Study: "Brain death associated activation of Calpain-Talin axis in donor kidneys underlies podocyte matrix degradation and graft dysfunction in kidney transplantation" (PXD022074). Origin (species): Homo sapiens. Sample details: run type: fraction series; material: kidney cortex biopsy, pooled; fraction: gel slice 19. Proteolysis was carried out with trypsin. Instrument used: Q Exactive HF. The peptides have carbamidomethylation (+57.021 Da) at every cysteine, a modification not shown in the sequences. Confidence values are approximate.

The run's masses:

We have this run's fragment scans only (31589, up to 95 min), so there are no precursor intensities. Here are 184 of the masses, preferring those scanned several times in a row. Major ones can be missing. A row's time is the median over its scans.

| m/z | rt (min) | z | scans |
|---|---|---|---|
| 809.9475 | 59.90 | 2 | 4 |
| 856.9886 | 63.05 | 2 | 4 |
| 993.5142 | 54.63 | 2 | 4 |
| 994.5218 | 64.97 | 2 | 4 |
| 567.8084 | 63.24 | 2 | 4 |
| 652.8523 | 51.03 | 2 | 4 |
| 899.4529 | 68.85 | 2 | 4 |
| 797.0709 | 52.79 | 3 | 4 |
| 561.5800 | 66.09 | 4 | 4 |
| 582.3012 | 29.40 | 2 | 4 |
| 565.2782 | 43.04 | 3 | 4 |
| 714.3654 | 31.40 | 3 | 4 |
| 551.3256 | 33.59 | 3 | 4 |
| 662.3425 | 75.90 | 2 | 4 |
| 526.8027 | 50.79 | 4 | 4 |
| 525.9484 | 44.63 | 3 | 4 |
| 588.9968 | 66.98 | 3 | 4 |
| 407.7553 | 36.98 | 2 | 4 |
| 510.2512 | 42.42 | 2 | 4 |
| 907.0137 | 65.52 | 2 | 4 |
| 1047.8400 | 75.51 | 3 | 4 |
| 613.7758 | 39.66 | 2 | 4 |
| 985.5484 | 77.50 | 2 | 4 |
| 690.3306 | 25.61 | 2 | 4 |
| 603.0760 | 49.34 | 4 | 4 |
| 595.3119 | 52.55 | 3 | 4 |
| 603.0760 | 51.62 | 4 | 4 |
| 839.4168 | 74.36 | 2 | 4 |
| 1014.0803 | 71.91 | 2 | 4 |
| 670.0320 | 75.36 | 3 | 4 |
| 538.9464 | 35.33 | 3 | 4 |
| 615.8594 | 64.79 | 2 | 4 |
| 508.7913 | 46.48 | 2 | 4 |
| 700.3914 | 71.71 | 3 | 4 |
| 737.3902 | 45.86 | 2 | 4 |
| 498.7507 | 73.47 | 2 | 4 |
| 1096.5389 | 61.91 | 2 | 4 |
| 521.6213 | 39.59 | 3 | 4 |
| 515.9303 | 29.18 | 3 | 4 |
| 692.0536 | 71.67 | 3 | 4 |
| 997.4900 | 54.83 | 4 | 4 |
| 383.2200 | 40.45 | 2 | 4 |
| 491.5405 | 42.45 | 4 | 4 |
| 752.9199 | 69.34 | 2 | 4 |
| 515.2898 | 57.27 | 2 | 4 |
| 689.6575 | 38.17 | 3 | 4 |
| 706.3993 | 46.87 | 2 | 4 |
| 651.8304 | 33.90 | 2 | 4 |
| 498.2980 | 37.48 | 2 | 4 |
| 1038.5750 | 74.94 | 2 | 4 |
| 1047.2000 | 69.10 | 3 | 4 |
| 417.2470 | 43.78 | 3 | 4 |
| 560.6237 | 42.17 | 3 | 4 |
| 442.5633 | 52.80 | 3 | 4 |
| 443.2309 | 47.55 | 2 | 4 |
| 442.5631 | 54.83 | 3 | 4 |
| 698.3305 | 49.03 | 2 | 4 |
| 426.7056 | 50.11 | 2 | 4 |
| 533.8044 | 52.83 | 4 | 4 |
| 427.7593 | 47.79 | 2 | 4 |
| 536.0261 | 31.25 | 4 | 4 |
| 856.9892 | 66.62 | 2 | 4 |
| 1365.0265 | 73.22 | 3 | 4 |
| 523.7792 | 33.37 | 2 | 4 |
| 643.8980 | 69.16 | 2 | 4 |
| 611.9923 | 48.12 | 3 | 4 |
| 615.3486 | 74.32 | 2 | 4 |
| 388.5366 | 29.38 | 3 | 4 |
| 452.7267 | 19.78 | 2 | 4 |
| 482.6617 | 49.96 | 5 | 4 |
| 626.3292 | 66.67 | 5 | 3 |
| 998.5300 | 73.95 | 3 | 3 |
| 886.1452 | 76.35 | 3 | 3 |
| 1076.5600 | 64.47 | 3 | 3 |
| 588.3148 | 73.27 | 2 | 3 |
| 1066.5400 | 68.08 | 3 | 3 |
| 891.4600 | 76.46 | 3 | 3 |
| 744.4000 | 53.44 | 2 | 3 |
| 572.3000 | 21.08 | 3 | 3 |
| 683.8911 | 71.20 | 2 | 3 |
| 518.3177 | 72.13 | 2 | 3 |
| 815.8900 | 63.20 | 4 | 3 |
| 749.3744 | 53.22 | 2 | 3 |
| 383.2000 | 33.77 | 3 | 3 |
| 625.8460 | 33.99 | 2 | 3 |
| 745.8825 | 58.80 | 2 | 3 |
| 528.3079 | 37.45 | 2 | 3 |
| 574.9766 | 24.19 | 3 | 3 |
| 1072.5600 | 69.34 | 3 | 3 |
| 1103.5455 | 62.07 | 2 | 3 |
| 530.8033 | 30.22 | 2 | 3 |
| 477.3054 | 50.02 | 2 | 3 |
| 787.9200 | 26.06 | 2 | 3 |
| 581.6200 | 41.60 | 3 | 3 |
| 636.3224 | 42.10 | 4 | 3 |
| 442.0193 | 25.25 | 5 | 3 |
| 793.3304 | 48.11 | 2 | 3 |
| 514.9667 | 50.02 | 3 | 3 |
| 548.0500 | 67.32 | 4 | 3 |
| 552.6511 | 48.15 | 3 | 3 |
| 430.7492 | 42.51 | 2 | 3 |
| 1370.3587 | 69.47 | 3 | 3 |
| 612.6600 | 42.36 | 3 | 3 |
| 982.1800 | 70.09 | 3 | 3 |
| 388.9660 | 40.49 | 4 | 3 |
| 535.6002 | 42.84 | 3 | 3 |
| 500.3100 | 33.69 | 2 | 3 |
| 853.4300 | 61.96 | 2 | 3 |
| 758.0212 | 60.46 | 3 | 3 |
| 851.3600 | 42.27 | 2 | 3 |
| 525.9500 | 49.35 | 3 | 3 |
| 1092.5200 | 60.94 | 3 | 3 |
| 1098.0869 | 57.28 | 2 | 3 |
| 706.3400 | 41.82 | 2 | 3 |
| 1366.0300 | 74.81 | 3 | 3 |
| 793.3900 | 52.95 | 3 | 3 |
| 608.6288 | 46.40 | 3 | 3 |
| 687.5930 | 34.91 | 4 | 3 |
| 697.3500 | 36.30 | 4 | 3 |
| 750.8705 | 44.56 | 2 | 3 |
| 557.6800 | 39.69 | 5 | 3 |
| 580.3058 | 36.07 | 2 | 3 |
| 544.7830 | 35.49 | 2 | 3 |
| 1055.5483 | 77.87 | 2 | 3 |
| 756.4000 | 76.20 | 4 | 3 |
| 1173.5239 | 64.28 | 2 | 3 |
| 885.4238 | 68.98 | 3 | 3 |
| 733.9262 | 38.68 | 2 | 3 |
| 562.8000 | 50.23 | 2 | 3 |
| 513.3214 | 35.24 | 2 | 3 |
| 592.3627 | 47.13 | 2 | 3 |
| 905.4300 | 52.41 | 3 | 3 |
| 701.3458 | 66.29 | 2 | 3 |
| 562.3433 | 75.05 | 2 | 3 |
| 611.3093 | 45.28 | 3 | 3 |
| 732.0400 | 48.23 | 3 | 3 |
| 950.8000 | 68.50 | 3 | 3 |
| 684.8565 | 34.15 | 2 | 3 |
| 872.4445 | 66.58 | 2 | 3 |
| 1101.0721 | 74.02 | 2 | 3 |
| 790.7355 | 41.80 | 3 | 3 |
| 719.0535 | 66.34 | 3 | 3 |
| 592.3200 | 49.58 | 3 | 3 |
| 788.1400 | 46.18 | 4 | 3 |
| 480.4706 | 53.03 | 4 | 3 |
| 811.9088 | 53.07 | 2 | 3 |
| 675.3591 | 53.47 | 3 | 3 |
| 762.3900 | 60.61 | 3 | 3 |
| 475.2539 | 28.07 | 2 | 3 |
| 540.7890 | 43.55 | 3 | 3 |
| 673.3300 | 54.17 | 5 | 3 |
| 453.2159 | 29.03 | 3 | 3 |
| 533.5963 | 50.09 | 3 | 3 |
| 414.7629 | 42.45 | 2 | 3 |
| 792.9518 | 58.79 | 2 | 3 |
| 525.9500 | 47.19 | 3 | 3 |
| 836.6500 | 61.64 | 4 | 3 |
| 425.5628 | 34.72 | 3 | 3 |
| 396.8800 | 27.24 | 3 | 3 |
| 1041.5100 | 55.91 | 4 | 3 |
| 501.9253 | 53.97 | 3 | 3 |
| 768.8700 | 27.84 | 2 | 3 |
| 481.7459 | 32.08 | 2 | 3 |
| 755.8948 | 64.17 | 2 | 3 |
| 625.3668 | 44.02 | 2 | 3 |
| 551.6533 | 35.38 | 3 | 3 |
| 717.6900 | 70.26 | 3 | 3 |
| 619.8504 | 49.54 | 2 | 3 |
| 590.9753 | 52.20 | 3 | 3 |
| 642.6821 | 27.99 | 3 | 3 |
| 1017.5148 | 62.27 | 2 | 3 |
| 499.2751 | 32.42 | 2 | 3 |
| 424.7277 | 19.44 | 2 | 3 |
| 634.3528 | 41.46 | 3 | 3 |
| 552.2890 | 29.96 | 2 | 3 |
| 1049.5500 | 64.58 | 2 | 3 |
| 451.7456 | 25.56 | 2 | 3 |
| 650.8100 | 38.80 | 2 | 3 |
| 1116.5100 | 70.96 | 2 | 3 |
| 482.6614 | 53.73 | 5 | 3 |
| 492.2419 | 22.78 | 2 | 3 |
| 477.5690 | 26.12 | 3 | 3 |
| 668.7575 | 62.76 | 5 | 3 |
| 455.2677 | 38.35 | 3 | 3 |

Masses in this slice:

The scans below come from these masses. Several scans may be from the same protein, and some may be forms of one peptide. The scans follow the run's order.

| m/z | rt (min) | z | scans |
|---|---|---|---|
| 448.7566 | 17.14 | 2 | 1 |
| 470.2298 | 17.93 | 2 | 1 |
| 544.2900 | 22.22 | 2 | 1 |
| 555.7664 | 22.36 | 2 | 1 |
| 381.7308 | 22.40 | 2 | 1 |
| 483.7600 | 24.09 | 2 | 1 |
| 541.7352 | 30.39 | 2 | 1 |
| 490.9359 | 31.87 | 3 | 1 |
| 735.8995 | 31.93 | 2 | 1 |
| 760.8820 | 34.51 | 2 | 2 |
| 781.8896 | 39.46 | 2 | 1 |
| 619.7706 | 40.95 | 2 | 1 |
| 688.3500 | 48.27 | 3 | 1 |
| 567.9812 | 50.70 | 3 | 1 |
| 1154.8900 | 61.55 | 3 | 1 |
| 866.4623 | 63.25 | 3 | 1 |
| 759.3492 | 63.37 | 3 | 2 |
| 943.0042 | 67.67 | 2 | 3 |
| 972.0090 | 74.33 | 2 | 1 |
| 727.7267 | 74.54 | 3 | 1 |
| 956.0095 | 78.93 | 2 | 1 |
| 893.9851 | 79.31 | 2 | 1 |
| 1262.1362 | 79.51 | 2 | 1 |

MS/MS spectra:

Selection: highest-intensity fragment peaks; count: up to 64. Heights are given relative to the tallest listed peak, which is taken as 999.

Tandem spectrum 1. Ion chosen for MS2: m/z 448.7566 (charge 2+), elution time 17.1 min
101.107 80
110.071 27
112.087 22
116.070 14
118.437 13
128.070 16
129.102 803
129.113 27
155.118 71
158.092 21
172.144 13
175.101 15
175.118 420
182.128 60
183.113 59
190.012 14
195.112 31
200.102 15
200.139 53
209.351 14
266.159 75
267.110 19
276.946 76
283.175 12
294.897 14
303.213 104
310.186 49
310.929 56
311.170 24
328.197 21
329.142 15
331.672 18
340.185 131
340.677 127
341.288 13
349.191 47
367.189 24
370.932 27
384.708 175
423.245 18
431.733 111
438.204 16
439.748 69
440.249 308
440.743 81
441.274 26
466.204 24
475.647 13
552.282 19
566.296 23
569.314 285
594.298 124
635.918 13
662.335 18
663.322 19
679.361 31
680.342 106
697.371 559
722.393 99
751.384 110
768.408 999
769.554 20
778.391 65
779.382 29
Rank 1: KAQEHKR
Confidence in the match: high
Other contenders: n/a
Source protein: Transgelin (TAGLN, Q01995)
Labelled peaks: a1 = 101.107; imm. H = 110.071; imm. R-NH3 = 112.087; imm. R = 129.113; y1-NH3 = 158.092; a2 = 172.144; y1 = 175.118; b2-H2O = 182.128; b2-NH3 = 183.113; internal AQ = 200.102; b2 = 200.139; internal HK = 266.159; internal EH = 267.110; y2 = 303.213; b3-H2O = 310.186; b3-NH3 = 311.170; b3 = 328.197; y5-H2O^2 = 340.185; y5-NH3^2 = 340.677; y5^2 = 349.191; y6^2 = 384.708; y3-NH3 = 423.245; precursor-H2O^2 = 439.748; internal AQEH = 466.204; y4-NH3 = 552.282; y4 = 569.314; b5 = 594.298; y5-H2O = 679.361; y5-NH3 = 680.342; y5 = 697.371; b6 = 722.393; y6-NH3 = 751.384; y6 = 768.408

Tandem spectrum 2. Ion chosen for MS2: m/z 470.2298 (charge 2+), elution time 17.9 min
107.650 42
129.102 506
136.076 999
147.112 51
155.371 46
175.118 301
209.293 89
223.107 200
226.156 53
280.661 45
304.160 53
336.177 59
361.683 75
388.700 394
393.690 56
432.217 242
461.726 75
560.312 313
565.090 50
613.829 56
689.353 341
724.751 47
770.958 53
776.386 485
Rank 1: YSEKQER
Confidence in the match: high
Other contenders: n/a
Source protein: Calponin-2 (CNN2, Q99439)
Labelled peaks: imm. Y = 136.076; y1 = 175.118; a2 = 223.107; y4^2 = 280.661; y2 = 304.160; y5-H2O^2 = 336.177; y6^2 = 388.700; y3 = 432.217; y4 = 560.312; y5 = 689.353; y6 = 776.386

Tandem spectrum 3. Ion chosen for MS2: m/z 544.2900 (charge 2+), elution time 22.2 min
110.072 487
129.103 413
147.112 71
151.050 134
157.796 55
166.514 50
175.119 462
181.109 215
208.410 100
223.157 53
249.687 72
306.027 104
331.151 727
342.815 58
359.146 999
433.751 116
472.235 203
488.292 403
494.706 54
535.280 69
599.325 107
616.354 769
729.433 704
Rank 1: unassigned

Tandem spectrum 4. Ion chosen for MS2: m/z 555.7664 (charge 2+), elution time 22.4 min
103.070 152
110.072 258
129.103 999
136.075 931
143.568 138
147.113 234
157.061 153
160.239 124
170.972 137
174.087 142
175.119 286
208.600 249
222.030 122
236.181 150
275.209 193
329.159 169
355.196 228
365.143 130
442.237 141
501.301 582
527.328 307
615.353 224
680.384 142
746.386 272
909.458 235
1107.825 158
Rank 1: NSYMNPEKK
Confidence in the match: high
Other contenders: n/a
Source protein: Neprilysin (MME, P08473)
Labelled peaks: y1-H2O = 129.103; imm. Y = 136.075; y1 = 147.113; a2 = 174.087; y2 = 275.209; internal PEK = 355.196; b3 = 365.143; y4 = 501.301; y5 = 615.353; y6 = 746.386; y7 = 909.458

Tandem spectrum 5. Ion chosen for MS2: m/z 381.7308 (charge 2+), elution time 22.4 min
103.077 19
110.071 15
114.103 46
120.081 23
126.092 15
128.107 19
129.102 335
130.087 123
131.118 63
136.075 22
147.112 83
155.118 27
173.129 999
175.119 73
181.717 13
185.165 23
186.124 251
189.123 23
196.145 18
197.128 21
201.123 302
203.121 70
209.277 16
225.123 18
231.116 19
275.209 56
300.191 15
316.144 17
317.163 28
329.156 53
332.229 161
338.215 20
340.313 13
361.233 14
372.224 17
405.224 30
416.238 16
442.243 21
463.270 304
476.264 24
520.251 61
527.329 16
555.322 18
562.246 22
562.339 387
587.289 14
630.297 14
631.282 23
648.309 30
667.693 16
Rank 1: SLVMGKK
Confidence in the match: high
Other contenders: n/a
Source protein: Pseudouridine-5'-phosphatase (PUDP, Q08623)
Labelled peaks: y1-H2O = 129.102; y1-NH3 = 130.087; y1 = 147.112; a2 = 173.129; internal GK = 186.124; b2 = 201.123; internal VM-CO = 203.121; internal VM = 231.116; y2 = 275.209; b3 = 300.191; internal MGK = 317.163; y3 = 332.229; y6^2 = 338.215; y4 = 463.270; y5 = 562.339

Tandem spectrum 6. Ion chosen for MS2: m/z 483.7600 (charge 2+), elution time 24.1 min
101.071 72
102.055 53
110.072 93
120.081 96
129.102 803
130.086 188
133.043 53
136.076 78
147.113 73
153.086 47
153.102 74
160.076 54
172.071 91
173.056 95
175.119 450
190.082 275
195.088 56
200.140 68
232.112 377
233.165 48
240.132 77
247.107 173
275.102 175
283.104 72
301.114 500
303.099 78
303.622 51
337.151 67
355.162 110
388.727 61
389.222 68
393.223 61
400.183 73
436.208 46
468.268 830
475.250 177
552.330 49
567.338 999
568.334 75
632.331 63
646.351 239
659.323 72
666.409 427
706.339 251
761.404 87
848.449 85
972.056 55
Rank 1: no peptide assigned

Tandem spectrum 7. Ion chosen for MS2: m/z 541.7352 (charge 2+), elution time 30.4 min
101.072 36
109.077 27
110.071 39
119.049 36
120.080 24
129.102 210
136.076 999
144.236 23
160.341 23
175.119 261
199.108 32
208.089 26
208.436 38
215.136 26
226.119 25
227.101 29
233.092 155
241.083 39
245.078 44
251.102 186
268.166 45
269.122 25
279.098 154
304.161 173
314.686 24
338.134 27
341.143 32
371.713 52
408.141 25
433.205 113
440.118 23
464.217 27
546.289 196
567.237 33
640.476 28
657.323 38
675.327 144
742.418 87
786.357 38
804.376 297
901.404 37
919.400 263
Rank 1: YDEELEER
Confidence in the match: high
Other contenders: n/a
Source protein: Transgelin (TAGLN, Q01995)
Labelled peaks: imm. Y = 136.076; y1 = 175.119; internal DE = 245.078; a2 = 251.102; b2 = 279.098; y2 = 304.161; b3 = 408.141; y3 = 433.205; y4 = 546.289; y5-H2O = 657.323; y5 = 675.327; y6-H2O = 786.357; y6 = 804.376; y7 = 919.400

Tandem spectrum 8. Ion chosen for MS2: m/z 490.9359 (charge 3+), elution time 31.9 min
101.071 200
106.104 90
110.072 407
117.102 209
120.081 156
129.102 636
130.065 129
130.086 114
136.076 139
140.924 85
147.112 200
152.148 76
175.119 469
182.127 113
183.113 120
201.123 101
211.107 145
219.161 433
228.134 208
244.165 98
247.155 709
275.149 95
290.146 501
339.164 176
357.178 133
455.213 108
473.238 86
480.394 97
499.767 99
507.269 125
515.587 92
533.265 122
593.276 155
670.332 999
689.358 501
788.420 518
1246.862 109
Rank 1: VQEVQVVGVKDDR
Confidence in the match: high
Other contenders: n/a
Source protein: Medium-chain acyl-CoA ligase ACSF2, mitochondrial (ACSF2, Q96CM8)
Labelled peaks: imm. Q = 101.071; y1 = 175.119; b2-NH3 = 211.107; b2 = 228.134; y2 = 290.146; b3-H2O = 339.164; b3 = 357.178; y9-NH3^2 = 499.767; y4 = 533.265; y6 = 689.358; y7 = 788.420

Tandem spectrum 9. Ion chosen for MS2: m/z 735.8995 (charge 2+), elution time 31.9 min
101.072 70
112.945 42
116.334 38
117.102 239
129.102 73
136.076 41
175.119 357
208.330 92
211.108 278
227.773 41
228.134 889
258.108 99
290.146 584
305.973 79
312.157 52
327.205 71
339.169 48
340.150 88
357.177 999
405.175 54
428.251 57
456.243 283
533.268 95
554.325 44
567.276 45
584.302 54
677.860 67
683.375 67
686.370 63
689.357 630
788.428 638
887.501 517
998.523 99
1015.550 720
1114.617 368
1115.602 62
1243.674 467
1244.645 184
The same neutral mass as scan 8, at another charge and at about the same time. Recurring here: scan 8's b2, b3, y1, y2, y4, y6 and y7.
Rank 1: VQEVQVVGVKDDR
Confidence in the match: high
Other contenders: n/a
Source protein: Medium-chain acyl-CoA ligase ACSF2, mitochondrial (ACSF2, Q96CM8)
Labelled peaks: imm. Q = 101.072; y1 = 175.119; b2-NH3 = 211.108; b2 = 228.134; internal QE = 258.108; y2 = 290.146; internal VQV = 327.205; b3-H2O = 339.169; b3-NH3 = 340.150; b3 = 357.177; y3 = 405.175; a4 = 428.251; b4 = 456.243; y4 = 533.268; b5-NH3 = 567.276; b5 = 584.302; y12-NH3^2 = 677.860; b6 = 683.375; y12^2 = 686.370; y6 = 689.357; y7 = 788.428; y8 = 887.501; y9-NH3 = 998.523; y9 = 1015.550; y10 = 1114.617; y11 = 1243.674

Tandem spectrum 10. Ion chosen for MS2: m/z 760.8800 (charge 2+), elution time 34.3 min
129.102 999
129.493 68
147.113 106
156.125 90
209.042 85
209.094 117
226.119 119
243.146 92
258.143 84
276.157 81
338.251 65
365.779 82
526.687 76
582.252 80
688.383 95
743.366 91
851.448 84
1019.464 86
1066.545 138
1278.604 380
Rank 1: KNPDSQYGELIEK
Confidence in the match: high
Other contenders: n/a
Source protein: UMP-CMP kinase (CMPK1, P30085)
Labelled peaks: y1-H2O = 129.102; y1 = 147.113; b2-NH3 = 226.119; b2 = 243.146; y2-H2O = 258.143; y2 = 276.157; y6 = 688.383; y7 = 851.448; y9 = 1066.545; y11 = 1278.604

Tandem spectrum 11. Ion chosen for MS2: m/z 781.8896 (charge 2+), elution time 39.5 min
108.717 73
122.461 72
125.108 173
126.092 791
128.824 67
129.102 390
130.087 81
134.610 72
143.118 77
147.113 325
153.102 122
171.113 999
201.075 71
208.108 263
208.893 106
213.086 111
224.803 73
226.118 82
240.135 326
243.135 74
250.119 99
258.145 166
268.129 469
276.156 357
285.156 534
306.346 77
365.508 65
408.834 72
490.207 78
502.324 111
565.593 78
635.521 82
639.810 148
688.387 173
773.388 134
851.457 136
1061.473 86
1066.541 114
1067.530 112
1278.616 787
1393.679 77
Compared with scan 10, the neutral mass is about 42.02 Da heavier. Recurring here: that scan's y1, y2, y6, y7, y9 and y11.
Rank 1: [Acetyl]-KNPDSQYGELIEK
Confidence in the match: fairly high
Other contenders: n/a
Source protein: UMP-CMP kinase (CMPK1, P30085)
Labelled peaks: y1-H2O = 129.102; y1-NH3 = 130.087; a1 = 143.118; y1 = 147.113; b1 = 171.113; internal PD = 213.086; internal EL = 243.135; y2-H2O = 258.145; b2-NH3 = 268.129; y2 = 276.156; b2 = 285.156; y4 = 502.324; y11^2 = 639.810; y6 = 688.387; y7 = 851.457; y9 = 1066.541; y11 = 1278.616

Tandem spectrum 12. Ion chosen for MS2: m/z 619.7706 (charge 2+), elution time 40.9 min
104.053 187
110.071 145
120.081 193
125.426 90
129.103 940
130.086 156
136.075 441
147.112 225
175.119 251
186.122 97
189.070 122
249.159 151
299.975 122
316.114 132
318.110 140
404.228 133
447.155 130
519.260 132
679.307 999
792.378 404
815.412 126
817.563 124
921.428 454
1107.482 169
Rank 1: MGEEICACIR
Confidence in the match: high
Other contenders: n/a
Source protein: Medium-chain acyl-CoA ligase ACSF2, mitochondrial (ACSF2, Q96CM8)
Labelled peaks: imm. M = 104.053; y1 = 175.119; b2 = 189.070; internal GEE = 316.114; b3 = 318.110; b4 = 447.155; y5 = 679.307; y6 = 792.378; y7 = 921.428; y9 = 1107.482

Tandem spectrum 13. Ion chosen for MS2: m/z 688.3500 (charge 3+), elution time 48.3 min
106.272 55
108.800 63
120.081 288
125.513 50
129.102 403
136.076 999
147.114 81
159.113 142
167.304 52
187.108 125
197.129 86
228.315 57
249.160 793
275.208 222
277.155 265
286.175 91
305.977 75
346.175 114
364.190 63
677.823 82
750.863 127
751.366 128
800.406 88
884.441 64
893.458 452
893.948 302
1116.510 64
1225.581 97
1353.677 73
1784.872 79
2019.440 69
Rank 1: LYSVVFQEICNRYDKK picked at isotope +1
Confidence in the match: fairly high
Other contenders: n/a
Source protein: Pseudouridine-5'-phosphatase (PUDP, Q08623)
Labelled peaks: imm. F = 120.081; y1-H2O = 129.102; imm. Y = 136.076; y1 = 147.114; y3-NH3^2 = 187.108; a2 = 249.160; y2 = 275.208; b2 = 277.155; b3-H2O = 346.175; b3 = 364.190; y11^2 = 750.863; y11^2 13C = 751.366; y12^2 = 800.406; y14-H2O^2 = 884.441; y14^2 = 893.458; y9 = 1225.581; b11 = 1353.677

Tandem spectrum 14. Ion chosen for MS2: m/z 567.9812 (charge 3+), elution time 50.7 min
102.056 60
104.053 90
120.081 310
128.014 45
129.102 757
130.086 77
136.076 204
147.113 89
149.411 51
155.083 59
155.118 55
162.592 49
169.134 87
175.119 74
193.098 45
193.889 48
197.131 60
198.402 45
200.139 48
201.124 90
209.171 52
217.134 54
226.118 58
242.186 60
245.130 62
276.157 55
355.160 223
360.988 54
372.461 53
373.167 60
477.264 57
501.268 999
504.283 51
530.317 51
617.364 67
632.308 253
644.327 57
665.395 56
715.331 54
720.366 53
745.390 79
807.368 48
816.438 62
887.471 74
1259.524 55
Rank 1: LKEVFPTAALMPGAEK
Confidence in the match: high
Other contenders: n/a
Source protein: Pseudouridine-5'-phosphatase (PUDP, Q08623)
Labelled peaks: imm. E = 102.056; imm. M = 104.053; imm. F = 120.081; y1-H2O = 129.102; y1-NH3 = 130.086; y1 = 147.113; internal PG = 155.083; internal FP-CO = 217.134; internal PGA = 226.118; b2 = 242.186; internal FP = 245.130; y2 = 276.157; internal PGAE = 355.160; y5 = 501.268; internal KEVF = 504.283; b5 = 617.364; y6 = 632.308; y7 = 745.390; y8 = 816.438; y9 = 887.471

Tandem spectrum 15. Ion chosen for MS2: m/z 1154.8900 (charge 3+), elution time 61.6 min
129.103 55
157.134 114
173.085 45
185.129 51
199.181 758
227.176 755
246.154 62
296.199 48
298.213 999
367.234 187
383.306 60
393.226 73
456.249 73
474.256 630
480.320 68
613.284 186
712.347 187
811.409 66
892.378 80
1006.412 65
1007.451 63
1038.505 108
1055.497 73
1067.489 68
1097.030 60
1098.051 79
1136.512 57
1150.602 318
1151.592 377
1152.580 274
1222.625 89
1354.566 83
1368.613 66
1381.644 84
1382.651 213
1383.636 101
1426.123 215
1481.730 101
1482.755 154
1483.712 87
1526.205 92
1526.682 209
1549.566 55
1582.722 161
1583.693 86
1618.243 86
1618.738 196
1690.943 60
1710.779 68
Rank 1: LIALSIDSVEDHLAWSKDIN[Deamidated]AYNCEEPTEK picked at isotope +1
Confidence in the match: medium
Other contenders: LIALSIDSVEDHLAWSKDINAYN[Deamidated]CEEPTEK picked at isotope +1, very low
Source protein: Peroxiredoxin-6 (PRDX6, P30041)
Labelled peaks (top candidate): y1-H2O = 129.103; internal IA-CO = 157.134; internal IA = 185.129; a2 = 199.181; b2 = 227.176; b3 = 298.213; y4-H2O = 456.249; y4 = 474.256; b5-H2O = 480.320; y7 = 892.378; y8 = 1006.412; y23^2 = 1368.613; y24^2 = 1426.123; y27^2 = 1582.722; y28^2 = 1618.243; y28^2 13C = 1618.738

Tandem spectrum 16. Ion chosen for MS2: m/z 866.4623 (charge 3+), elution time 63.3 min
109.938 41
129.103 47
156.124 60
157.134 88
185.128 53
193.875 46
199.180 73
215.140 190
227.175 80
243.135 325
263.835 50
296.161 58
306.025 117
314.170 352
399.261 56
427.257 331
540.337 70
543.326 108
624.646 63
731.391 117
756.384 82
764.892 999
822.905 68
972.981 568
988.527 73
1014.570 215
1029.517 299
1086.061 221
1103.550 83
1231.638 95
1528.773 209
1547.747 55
Rank 1: ELAILLGMLDPAEKDEKGMPVTAR
Confidence in the match: fairly high
Other contenders: n/a
Source protein: Peroxiredoxin-6 (PRDX6, P30041)
Labelled peaks: internal LA-CO = 157.134; internal LA = 185.128; internal IL-CO = 199.180; a2 = 215.140; internal IL = 227.175; b2 = 243.135; b3-H2O = 296.161; b3 = 314.170; a4 = 399.261; b4 = 427.257; b5 = 540.337; y5 = 543.326; y7 = 731.391; y14-NH3^2 = 756.384; y14^2 = 764.892; y18^2 = 972.981; y9 = 988.527; y19^2 = 1029.517; y20^2 = 1086.061; y10 = 1103.550; y11 = 1231.638; y14 = 1528.773

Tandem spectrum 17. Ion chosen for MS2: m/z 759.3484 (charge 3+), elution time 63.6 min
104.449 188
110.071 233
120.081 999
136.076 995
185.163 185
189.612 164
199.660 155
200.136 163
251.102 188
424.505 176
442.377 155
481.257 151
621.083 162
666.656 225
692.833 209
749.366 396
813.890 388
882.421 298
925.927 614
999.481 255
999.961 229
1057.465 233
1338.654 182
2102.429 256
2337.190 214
Rank 1: YDFSHEILRDEESFFGER
Confidence in the match: fairly high
Other contenders: n/a
Source protein: Alpha-ketoglutarate-dependent dioxygenase alkB homolog 7, mitochondrial (ALKBH7, Q9BT30)
Labelled peaks: imm. H = 110.071; imm. F = 120.081; imm. Y = 136.076; a2 = 251.102; y11^2 = 692.833; y12^2 = 749.366; y13^2 = 813.890; y14^2 = 882.421; y15^2 = 925.927; y16^2 = 999.481

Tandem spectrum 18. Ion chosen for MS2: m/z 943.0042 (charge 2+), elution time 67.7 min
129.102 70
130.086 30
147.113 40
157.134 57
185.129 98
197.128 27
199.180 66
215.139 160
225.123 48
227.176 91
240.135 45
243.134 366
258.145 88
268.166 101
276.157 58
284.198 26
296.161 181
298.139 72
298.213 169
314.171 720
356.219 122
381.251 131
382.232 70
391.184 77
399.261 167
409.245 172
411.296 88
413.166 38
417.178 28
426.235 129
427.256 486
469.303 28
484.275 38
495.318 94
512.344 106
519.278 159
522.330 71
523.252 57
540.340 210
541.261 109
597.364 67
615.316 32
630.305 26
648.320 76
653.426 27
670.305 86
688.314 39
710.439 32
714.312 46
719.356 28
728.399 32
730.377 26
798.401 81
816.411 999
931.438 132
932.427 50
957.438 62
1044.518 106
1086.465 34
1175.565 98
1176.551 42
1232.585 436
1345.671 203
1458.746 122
Compared with scan 16, this peptide measures about 712.37 Da lighter. Shared peaks include scan 16's b2, b3, b4 and b5. Shifted by that mass: that scan's y9 to 276.157 (y2 here), y10 to 391.184 (y3 here), y11 to 519.278 (y4 here), y14 to 816.411 (y7 here).
Rank 1: ELAILLGMLDPAEKDEK
Confidence in the match: high
Other contenders: n/a
Source protein: Peroxiredoxin-6 (PRDX6, P30041)
Labelled peaks: y1-H2O = 129.102; y1-NH3 = 130.086; y1 = 147.113; internal LA-CO = 157.134; internal LA = 185.129; internal IL-CO = 199.180; a2 = 215.139; b2-H2O = 225.123; internal IL = 227.176; b2 = 243.134; y2-H2O = 258.145; y2 = 276.157; internal LLG = 284.198; b3-H2O = 296.161; internal PAE = 298.139; internal LAI = 298.213; b3 = 314.171; y3 = 391.184; a4 = 399.261; b4-H2O = 409.245; internal LAIL = 411.296; internal DPAE = 413.166; internal GMLD = 417.178; internal PAEK = 426.235; b4 = 427.256; a5 = 512.344; y4 = 519.278; b5-H2O = 522.330; b5 = 540.340; internal PAEKD = 541.261; y5-H2O = 630.305; y5 = 648.320; b6 = 653.426; internal PAEKDE = 670.305; b7 = 710.439; y6 = 719.356; y7-H2O = 798.401; y7 = 816.411; y8 = 931.438; y9 = 1044.518; y10 = 1175.565; y11 = 1232.585; y12 = 1345.671; y13 = 1458.746

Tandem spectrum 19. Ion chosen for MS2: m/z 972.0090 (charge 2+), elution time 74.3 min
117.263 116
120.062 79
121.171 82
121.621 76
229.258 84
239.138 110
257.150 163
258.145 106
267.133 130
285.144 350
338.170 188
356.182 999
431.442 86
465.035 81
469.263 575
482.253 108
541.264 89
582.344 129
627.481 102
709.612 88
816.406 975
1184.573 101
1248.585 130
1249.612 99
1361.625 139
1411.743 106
Rank 1: [Acetyl]-ELAILLGM[Oxidation]LDPAEKDEK
Confidence in the match: low
Other contenders: n/a
Source protein: Peroxiredoxin-6 (PRDX6, P30041), if the peptide is right
Labelled peaks: a2 = 257.150; y2-H2O = 258.145; b2-H2O = 267.133; b2 = 285.144; b3-H2O = 338.170; b3 = 356.182; b4 = 469.263; internal PAEKD = 541.264; b5 = 582.344; y7 = 816.406; y11-CH4SO = 1184.573; y11 = 1248.585

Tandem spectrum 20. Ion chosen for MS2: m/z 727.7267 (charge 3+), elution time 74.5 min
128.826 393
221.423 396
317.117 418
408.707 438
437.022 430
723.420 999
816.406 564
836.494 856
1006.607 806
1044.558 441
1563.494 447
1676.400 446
Rank 1: no peptide assigned

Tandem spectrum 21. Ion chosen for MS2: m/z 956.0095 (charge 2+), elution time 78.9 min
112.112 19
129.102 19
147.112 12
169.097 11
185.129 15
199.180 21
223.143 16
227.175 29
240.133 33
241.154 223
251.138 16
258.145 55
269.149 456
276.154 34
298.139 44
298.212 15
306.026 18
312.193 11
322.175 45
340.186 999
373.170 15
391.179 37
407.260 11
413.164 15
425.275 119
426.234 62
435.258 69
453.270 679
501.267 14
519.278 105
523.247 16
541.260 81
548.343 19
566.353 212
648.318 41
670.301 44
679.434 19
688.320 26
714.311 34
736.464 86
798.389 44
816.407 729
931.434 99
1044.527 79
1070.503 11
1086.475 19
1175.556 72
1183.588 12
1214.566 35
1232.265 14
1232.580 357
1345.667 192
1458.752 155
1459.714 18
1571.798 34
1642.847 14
Compared with scan 18, this peptide measures about 26.01 Da heavier. Recurring here: scan 18's y5, y7, y8, y9, y10, y11, y12 and y13. Moved by the same mass: that scan's b2 to 269.149, b3 to 340.186, b4 to 453.270, b5 to 566.353, b6 to 679.434.
Rank 1: [Delta:H(2)C(2)]-ELAILLGMLDPAEKDEK
Confidence in the match: fairly high
Other contenders: n/a
Source protein: Peroxiredoxin-6 (PRDX6, P30041)
Labelled peaks: y1-H2O = 129.102; y1 = 147.112; internal PA = 169.097; internal LA = 185.129; internal IL-CO = 199.180; internal IL = 227.175; a2 = 241.154; b2-H2O = 251.138; y2-H2O = 258.145; b2 = 269.149; y2 = 276.154; internal PAE = 298.139; internal LAI = 298.212; a3 = 312.193; b3-H2O = 322.175; b3 = 340.186; y3-H2O = 373.170; y3 = 391.179; internal DPAE = 413.164; a4 = 425.275; internal PAEK = 426.234; b4-H2O = 435.258; b4 = 453.270; y4-H2O = 501.267; y4 = 519.278; internal PAEKD = 541.260; b5-H2O = 548.343; b5 = 566.353; y5 = 648.318; internal PAEKDE = 670.301; b6 = 679.434; b7 = 736.464; y7 = 816.407; y8 = 931.434; y9 = 1044.527; y10 = 1175.556; y11-H2O = 1214.566; y11 = 1232.580; y12 = 1345.667; y13 = 1458.752

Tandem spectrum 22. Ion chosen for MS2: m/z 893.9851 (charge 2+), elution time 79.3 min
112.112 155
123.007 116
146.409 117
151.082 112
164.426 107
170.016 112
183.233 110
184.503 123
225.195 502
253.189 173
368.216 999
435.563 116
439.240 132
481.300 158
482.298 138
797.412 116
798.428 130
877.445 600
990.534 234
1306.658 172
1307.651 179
Rank 1: [Delta:H(2)C(2)]-ILDIANMLGLSNTVMR
Confidence in the match: low
Other contenders: n/a
Source protein: Golgi SNAP receptor complex member 2 (GOSR2, O14653), if the peptide is right
Labelled peaks: a1 = 112.112; a2 = 225.195; b2 = 253.189; b3 = 368.216; y8^2 = 439.240; b4 = 481.300; b7 = 797.412; y8 = 877.445; y9 = 990.534; y12 = 1306.658; y12 13C = 1307.651

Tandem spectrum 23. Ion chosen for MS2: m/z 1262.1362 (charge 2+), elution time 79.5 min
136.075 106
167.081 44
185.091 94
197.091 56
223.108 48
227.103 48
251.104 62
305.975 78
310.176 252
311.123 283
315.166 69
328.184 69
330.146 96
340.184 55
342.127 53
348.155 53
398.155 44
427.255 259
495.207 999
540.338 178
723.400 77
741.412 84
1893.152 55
Rank 1: [Acetyl]-ATLVLNSLQDFQPELFGLPSYE
Confidence in the match: low
Other contenders: n/a
Source protein: Pseudouridine-5'-phosphatase (PUDP, Q08623), if the peptide is right
Labelled peaks: imm. Y = 136.075; internal PS-H2O = 167.081; internal PS = 185.091; b2-H2O = 197.091; internal SY-CO = 223.108; internal PE = 227.103; internal SY = 251.104; b3-H2O = 310.176; y2 = 311.123; internal LNS = 315.166; b3 = 328.184; internal PSY-H2O = 330.146; internal PEL = 340.184; internal PSY = 348.155; y3 = 398.155; b4 = 427.255; y4 = 495.207; b5 = 540.338; b7-H2O = 723.400; b7 = 741.412

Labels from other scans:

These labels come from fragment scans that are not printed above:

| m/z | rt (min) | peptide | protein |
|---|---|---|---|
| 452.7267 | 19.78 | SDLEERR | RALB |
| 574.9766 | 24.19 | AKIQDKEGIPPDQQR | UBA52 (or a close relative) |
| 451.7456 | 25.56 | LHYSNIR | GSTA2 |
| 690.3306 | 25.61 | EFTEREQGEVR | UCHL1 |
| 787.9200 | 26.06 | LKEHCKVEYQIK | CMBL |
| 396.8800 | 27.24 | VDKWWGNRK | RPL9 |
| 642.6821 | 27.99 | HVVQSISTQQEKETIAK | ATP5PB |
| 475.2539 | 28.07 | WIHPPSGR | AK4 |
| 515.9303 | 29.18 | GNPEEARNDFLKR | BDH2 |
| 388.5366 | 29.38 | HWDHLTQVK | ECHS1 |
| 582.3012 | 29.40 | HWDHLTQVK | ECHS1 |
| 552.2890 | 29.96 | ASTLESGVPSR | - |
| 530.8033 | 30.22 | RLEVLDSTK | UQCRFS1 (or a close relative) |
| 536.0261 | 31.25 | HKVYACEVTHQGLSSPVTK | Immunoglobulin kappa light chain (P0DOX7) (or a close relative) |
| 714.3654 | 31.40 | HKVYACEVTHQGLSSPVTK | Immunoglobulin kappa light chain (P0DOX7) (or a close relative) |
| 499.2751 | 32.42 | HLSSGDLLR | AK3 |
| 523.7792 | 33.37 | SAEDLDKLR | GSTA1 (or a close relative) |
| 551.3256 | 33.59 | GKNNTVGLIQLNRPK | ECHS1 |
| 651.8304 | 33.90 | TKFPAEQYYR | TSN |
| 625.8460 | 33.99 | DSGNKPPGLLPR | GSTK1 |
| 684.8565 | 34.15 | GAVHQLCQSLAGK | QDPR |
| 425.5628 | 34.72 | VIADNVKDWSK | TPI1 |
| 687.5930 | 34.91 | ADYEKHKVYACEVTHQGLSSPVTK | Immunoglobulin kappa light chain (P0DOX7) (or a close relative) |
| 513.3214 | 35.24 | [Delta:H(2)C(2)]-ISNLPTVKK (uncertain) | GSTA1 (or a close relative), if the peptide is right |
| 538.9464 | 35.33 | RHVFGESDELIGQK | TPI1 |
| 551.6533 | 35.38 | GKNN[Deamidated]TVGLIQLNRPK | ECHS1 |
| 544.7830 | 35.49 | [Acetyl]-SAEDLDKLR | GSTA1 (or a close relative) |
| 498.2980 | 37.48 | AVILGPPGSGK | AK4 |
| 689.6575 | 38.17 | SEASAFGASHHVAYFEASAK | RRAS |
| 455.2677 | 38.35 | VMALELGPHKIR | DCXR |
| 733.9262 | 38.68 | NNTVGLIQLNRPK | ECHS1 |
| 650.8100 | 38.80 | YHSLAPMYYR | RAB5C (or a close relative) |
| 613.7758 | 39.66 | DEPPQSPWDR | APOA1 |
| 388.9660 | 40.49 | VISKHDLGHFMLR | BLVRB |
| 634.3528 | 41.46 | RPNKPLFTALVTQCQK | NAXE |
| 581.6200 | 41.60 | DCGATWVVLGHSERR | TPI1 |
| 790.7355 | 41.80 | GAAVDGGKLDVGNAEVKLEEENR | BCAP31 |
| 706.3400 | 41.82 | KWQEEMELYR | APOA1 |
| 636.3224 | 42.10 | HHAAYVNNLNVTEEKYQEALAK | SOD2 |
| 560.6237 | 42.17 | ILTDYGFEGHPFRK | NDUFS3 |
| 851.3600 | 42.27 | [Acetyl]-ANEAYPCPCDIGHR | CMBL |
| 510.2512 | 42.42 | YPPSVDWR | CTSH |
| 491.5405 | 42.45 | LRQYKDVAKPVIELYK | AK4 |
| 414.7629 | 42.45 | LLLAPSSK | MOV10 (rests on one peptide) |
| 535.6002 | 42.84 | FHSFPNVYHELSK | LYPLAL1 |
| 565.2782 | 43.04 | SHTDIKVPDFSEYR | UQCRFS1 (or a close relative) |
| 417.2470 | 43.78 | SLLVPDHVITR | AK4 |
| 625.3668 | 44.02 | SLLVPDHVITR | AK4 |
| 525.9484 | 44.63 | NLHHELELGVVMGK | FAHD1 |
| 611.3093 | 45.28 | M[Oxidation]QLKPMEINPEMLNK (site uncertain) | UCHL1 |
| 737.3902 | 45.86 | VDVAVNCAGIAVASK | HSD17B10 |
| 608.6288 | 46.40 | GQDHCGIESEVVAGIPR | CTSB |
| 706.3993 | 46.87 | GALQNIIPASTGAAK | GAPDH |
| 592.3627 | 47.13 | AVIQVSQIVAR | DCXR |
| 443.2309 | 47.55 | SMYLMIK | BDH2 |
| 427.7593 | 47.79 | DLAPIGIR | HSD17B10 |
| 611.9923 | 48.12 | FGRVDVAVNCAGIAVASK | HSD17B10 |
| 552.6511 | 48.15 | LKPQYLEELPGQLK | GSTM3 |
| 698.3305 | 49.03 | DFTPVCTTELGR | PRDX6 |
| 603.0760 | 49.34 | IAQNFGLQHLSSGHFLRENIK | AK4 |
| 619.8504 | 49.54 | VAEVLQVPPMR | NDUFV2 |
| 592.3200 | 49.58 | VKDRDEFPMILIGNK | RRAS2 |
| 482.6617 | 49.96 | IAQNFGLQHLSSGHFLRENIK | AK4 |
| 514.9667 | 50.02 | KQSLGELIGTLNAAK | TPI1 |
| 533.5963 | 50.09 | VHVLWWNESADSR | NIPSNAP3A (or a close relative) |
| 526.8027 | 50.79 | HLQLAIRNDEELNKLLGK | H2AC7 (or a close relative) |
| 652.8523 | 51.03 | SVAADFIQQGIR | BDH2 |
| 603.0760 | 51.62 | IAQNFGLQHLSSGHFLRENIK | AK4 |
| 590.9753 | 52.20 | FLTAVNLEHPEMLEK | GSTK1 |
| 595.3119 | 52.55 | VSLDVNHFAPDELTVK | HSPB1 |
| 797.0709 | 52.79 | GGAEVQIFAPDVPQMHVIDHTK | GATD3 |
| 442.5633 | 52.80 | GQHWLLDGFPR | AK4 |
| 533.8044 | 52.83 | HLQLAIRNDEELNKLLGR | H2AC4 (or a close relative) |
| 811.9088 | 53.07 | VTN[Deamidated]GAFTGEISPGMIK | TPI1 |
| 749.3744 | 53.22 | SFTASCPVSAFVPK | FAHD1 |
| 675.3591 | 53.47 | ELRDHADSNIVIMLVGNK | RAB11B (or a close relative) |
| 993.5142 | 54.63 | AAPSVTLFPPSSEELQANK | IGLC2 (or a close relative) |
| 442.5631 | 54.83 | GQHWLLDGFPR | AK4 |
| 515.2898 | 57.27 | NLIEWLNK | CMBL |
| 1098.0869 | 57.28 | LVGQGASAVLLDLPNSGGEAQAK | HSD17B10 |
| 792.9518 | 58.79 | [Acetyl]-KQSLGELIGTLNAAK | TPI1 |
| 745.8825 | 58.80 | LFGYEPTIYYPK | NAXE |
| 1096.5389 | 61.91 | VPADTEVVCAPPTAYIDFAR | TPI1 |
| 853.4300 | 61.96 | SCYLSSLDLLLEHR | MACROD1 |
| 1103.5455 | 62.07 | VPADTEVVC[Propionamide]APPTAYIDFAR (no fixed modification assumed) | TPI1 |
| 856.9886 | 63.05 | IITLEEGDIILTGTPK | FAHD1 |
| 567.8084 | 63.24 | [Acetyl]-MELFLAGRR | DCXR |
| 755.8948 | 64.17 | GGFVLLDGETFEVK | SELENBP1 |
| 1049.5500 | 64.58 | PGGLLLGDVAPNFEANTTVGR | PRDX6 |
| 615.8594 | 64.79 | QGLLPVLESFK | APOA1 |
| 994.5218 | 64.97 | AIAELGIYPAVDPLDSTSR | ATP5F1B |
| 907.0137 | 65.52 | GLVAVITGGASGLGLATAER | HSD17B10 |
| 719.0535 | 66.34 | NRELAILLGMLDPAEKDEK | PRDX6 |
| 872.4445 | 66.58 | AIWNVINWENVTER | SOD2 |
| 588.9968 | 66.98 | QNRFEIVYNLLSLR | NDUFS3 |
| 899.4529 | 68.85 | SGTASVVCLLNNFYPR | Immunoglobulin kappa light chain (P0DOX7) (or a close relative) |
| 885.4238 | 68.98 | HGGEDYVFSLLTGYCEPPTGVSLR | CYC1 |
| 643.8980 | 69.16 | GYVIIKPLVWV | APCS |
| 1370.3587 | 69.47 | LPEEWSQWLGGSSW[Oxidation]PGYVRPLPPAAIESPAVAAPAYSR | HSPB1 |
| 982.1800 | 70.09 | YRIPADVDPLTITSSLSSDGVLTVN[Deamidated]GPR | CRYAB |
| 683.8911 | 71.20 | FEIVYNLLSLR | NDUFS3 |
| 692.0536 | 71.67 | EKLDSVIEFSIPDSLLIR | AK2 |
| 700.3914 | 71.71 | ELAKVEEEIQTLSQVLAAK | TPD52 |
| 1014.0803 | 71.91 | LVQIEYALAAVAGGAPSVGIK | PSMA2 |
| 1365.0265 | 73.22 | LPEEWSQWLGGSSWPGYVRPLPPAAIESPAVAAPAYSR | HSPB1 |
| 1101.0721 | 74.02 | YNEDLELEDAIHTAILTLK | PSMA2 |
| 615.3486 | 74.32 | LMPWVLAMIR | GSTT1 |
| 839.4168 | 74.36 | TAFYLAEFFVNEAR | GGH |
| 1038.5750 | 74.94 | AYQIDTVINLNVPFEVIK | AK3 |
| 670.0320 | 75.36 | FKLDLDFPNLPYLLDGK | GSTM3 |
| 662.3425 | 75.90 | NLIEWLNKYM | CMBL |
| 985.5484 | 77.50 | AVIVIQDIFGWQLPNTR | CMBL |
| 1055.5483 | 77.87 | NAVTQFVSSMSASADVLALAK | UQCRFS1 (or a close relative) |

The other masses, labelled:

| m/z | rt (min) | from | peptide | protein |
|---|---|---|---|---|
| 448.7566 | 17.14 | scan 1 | KAQEHKR | TAGLN |
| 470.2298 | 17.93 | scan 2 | YSEKQER | CNN2 |
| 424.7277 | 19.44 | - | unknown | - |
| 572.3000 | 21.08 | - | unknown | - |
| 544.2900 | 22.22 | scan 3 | unknown | - |
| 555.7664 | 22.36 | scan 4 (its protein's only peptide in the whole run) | NSYMNPEKK | MME (rests on one peptide) |
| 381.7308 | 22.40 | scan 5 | SLVMGKK | PUDP |
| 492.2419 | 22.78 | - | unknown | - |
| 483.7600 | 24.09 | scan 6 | unknown | - |
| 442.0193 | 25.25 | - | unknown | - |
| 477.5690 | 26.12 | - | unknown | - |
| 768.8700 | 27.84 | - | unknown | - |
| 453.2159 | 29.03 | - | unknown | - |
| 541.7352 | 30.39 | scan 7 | YDEELEER | TAGLN |
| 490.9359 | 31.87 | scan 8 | VQEVQVVGVKDDR | ACSF2 |
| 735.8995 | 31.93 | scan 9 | VQEVQVVGVKDDR | ACSF2 |
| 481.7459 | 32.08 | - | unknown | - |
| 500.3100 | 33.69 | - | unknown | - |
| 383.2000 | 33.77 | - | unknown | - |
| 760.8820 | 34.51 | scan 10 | KNPDSQYGELIEK | CMPK1 |
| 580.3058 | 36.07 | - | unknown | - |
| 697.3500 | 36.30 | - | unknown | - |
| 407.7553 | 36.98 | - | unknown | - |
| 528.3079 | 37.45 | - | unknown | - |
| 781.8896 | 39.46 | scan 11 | [Acetyl]-KNPDSQYGELIEK | CMPK1 |
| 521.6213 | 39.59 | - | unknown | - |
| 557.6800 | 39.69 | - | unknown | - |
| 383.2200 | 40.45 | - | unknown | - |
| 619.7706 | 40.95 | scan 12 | MGEEICACIR | ACSF2 |
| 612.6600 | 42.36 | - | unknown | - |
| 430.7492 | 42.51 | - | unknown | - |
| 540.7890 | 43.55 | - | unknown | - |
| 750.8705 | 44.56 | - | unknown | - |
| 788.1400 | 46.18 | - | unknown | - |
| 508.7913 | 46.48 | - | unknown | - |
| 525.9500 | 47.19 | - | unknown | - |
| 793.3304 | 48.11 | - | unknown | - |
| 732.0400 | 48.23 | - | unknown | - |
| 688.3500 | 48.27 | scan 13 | LYSVVFQEICNRYDKK picked at isotope +1 | PUDP |
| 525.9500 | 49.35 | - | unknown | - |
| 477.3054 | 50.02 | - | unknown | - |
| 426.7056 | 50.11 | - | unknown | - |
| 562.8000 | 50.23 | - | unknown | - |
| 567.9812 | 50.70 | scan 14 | LKEVFPTAALMPGAEK | PUDP |
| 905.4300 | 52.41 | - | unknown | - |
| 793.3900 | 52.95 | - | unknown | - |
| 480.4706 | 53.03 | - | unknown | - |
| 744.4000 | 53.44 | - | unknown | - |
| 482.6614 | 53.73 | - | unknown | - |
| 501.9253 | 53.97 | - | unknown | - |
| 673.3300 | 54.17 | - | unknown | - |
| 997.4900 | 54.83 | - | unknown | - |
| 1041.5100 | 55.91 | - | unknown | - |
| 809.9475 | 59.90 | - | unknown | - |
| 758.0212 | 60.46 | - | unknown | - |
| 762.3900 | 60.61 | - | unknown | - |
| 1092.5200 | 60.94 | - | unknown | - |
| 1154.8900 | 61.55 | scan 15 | LIALSIDSVEDHLAWSKDIN[Deamidated]AYNCEEPTEK picked at isotope +1 (uncertain) | PRDX6 |
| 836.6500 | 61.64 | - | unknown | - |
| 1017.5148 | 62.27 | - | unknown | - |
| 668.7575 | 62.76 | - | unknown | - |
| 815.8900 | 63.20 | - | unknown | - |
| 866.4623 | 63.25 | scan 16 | ELAILLGMLDPAEKDEKGMPVTAR | PRDX6 |
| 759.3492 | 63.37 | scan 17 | YDFSHEILRDEESFFGER | ALKBH7 |
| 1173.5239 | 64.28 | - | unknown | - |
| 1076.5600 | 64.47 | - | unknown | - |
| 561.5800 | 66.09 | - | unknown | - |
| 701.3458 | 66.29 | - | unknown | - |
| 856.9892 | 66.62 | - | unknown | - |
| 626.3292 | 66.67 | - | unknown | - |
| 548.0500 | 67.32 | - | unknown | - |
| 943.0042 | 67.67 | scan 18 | ELAILLGMLDPAEKDEK | PRDX6 |
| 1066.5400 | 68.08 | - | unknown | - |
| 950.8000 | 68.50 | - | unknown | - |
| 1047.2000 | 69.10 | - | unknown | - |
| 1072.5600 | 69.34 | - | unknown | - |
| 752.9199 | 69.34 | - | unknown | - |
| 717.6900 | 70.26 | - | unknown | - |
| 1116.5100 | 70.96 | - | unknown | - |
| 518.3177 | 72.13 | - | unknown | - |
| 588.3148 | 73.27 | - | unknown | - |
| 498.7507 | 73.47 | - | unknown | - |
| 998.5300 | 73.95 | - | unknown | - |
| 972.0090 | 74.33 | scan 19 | [Acetyl]-ELAILLGM[Oxidation]LDPAEKDEK (only a guess) | PRDX6, if the peptide is right |
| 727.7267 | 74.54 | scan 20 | unknown | - |
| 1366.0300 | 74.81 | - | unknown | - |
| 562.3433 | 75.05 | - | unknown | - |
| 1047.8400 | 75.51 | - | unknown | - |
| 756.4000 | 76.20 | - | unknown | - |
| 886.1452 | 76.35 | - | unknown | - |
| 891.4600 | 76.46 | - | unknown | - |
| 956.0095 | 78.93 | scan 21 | [Delta:H(2)C(2)]-ELAILLGMLDPAEKDEK | PRDX6 |
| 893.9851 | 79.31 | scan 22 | [Delta:H(2)C(2)]-ILDIANMLGLSNTVMR (only a guess) | GOSR2, if the peptide is right |
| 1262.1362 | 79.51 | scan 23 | [Acetyl]-ATLVLNSLQDFQPELFGLPSYE (only a guess) | PUDP, if the peptide is right |

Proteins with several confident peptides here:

- Scans 1 and 7: 2 peptides of Transgelin (TAGLN, Q01995). These scans cover residues 22-29 and 155-161 of its 201 residues.
- Scans 5, 13 and 14: 3 peptides of Pseudouridine-5'-phosphatase (PUDP, Q08623). These scans cover residues 25-40, 47-53 and 82-97 of its 228 residues. Scan 23 may belong here too.
- Scans 8, 9 and 12: 2 peptides of Medium-chain acyl-CoA ligase ACSF2, mitochondrial (ACSF2, Q96CM8). These scans cover residues 535-557 of its 615 residues.
- Scans 15, 16, 18 and 21: 3 peptides of Peroxiredoxin-6 (PRDX6, P30041). These scans cover residues 68-97 and 109-132 of its 224 residues. Scan 19 may belong here too.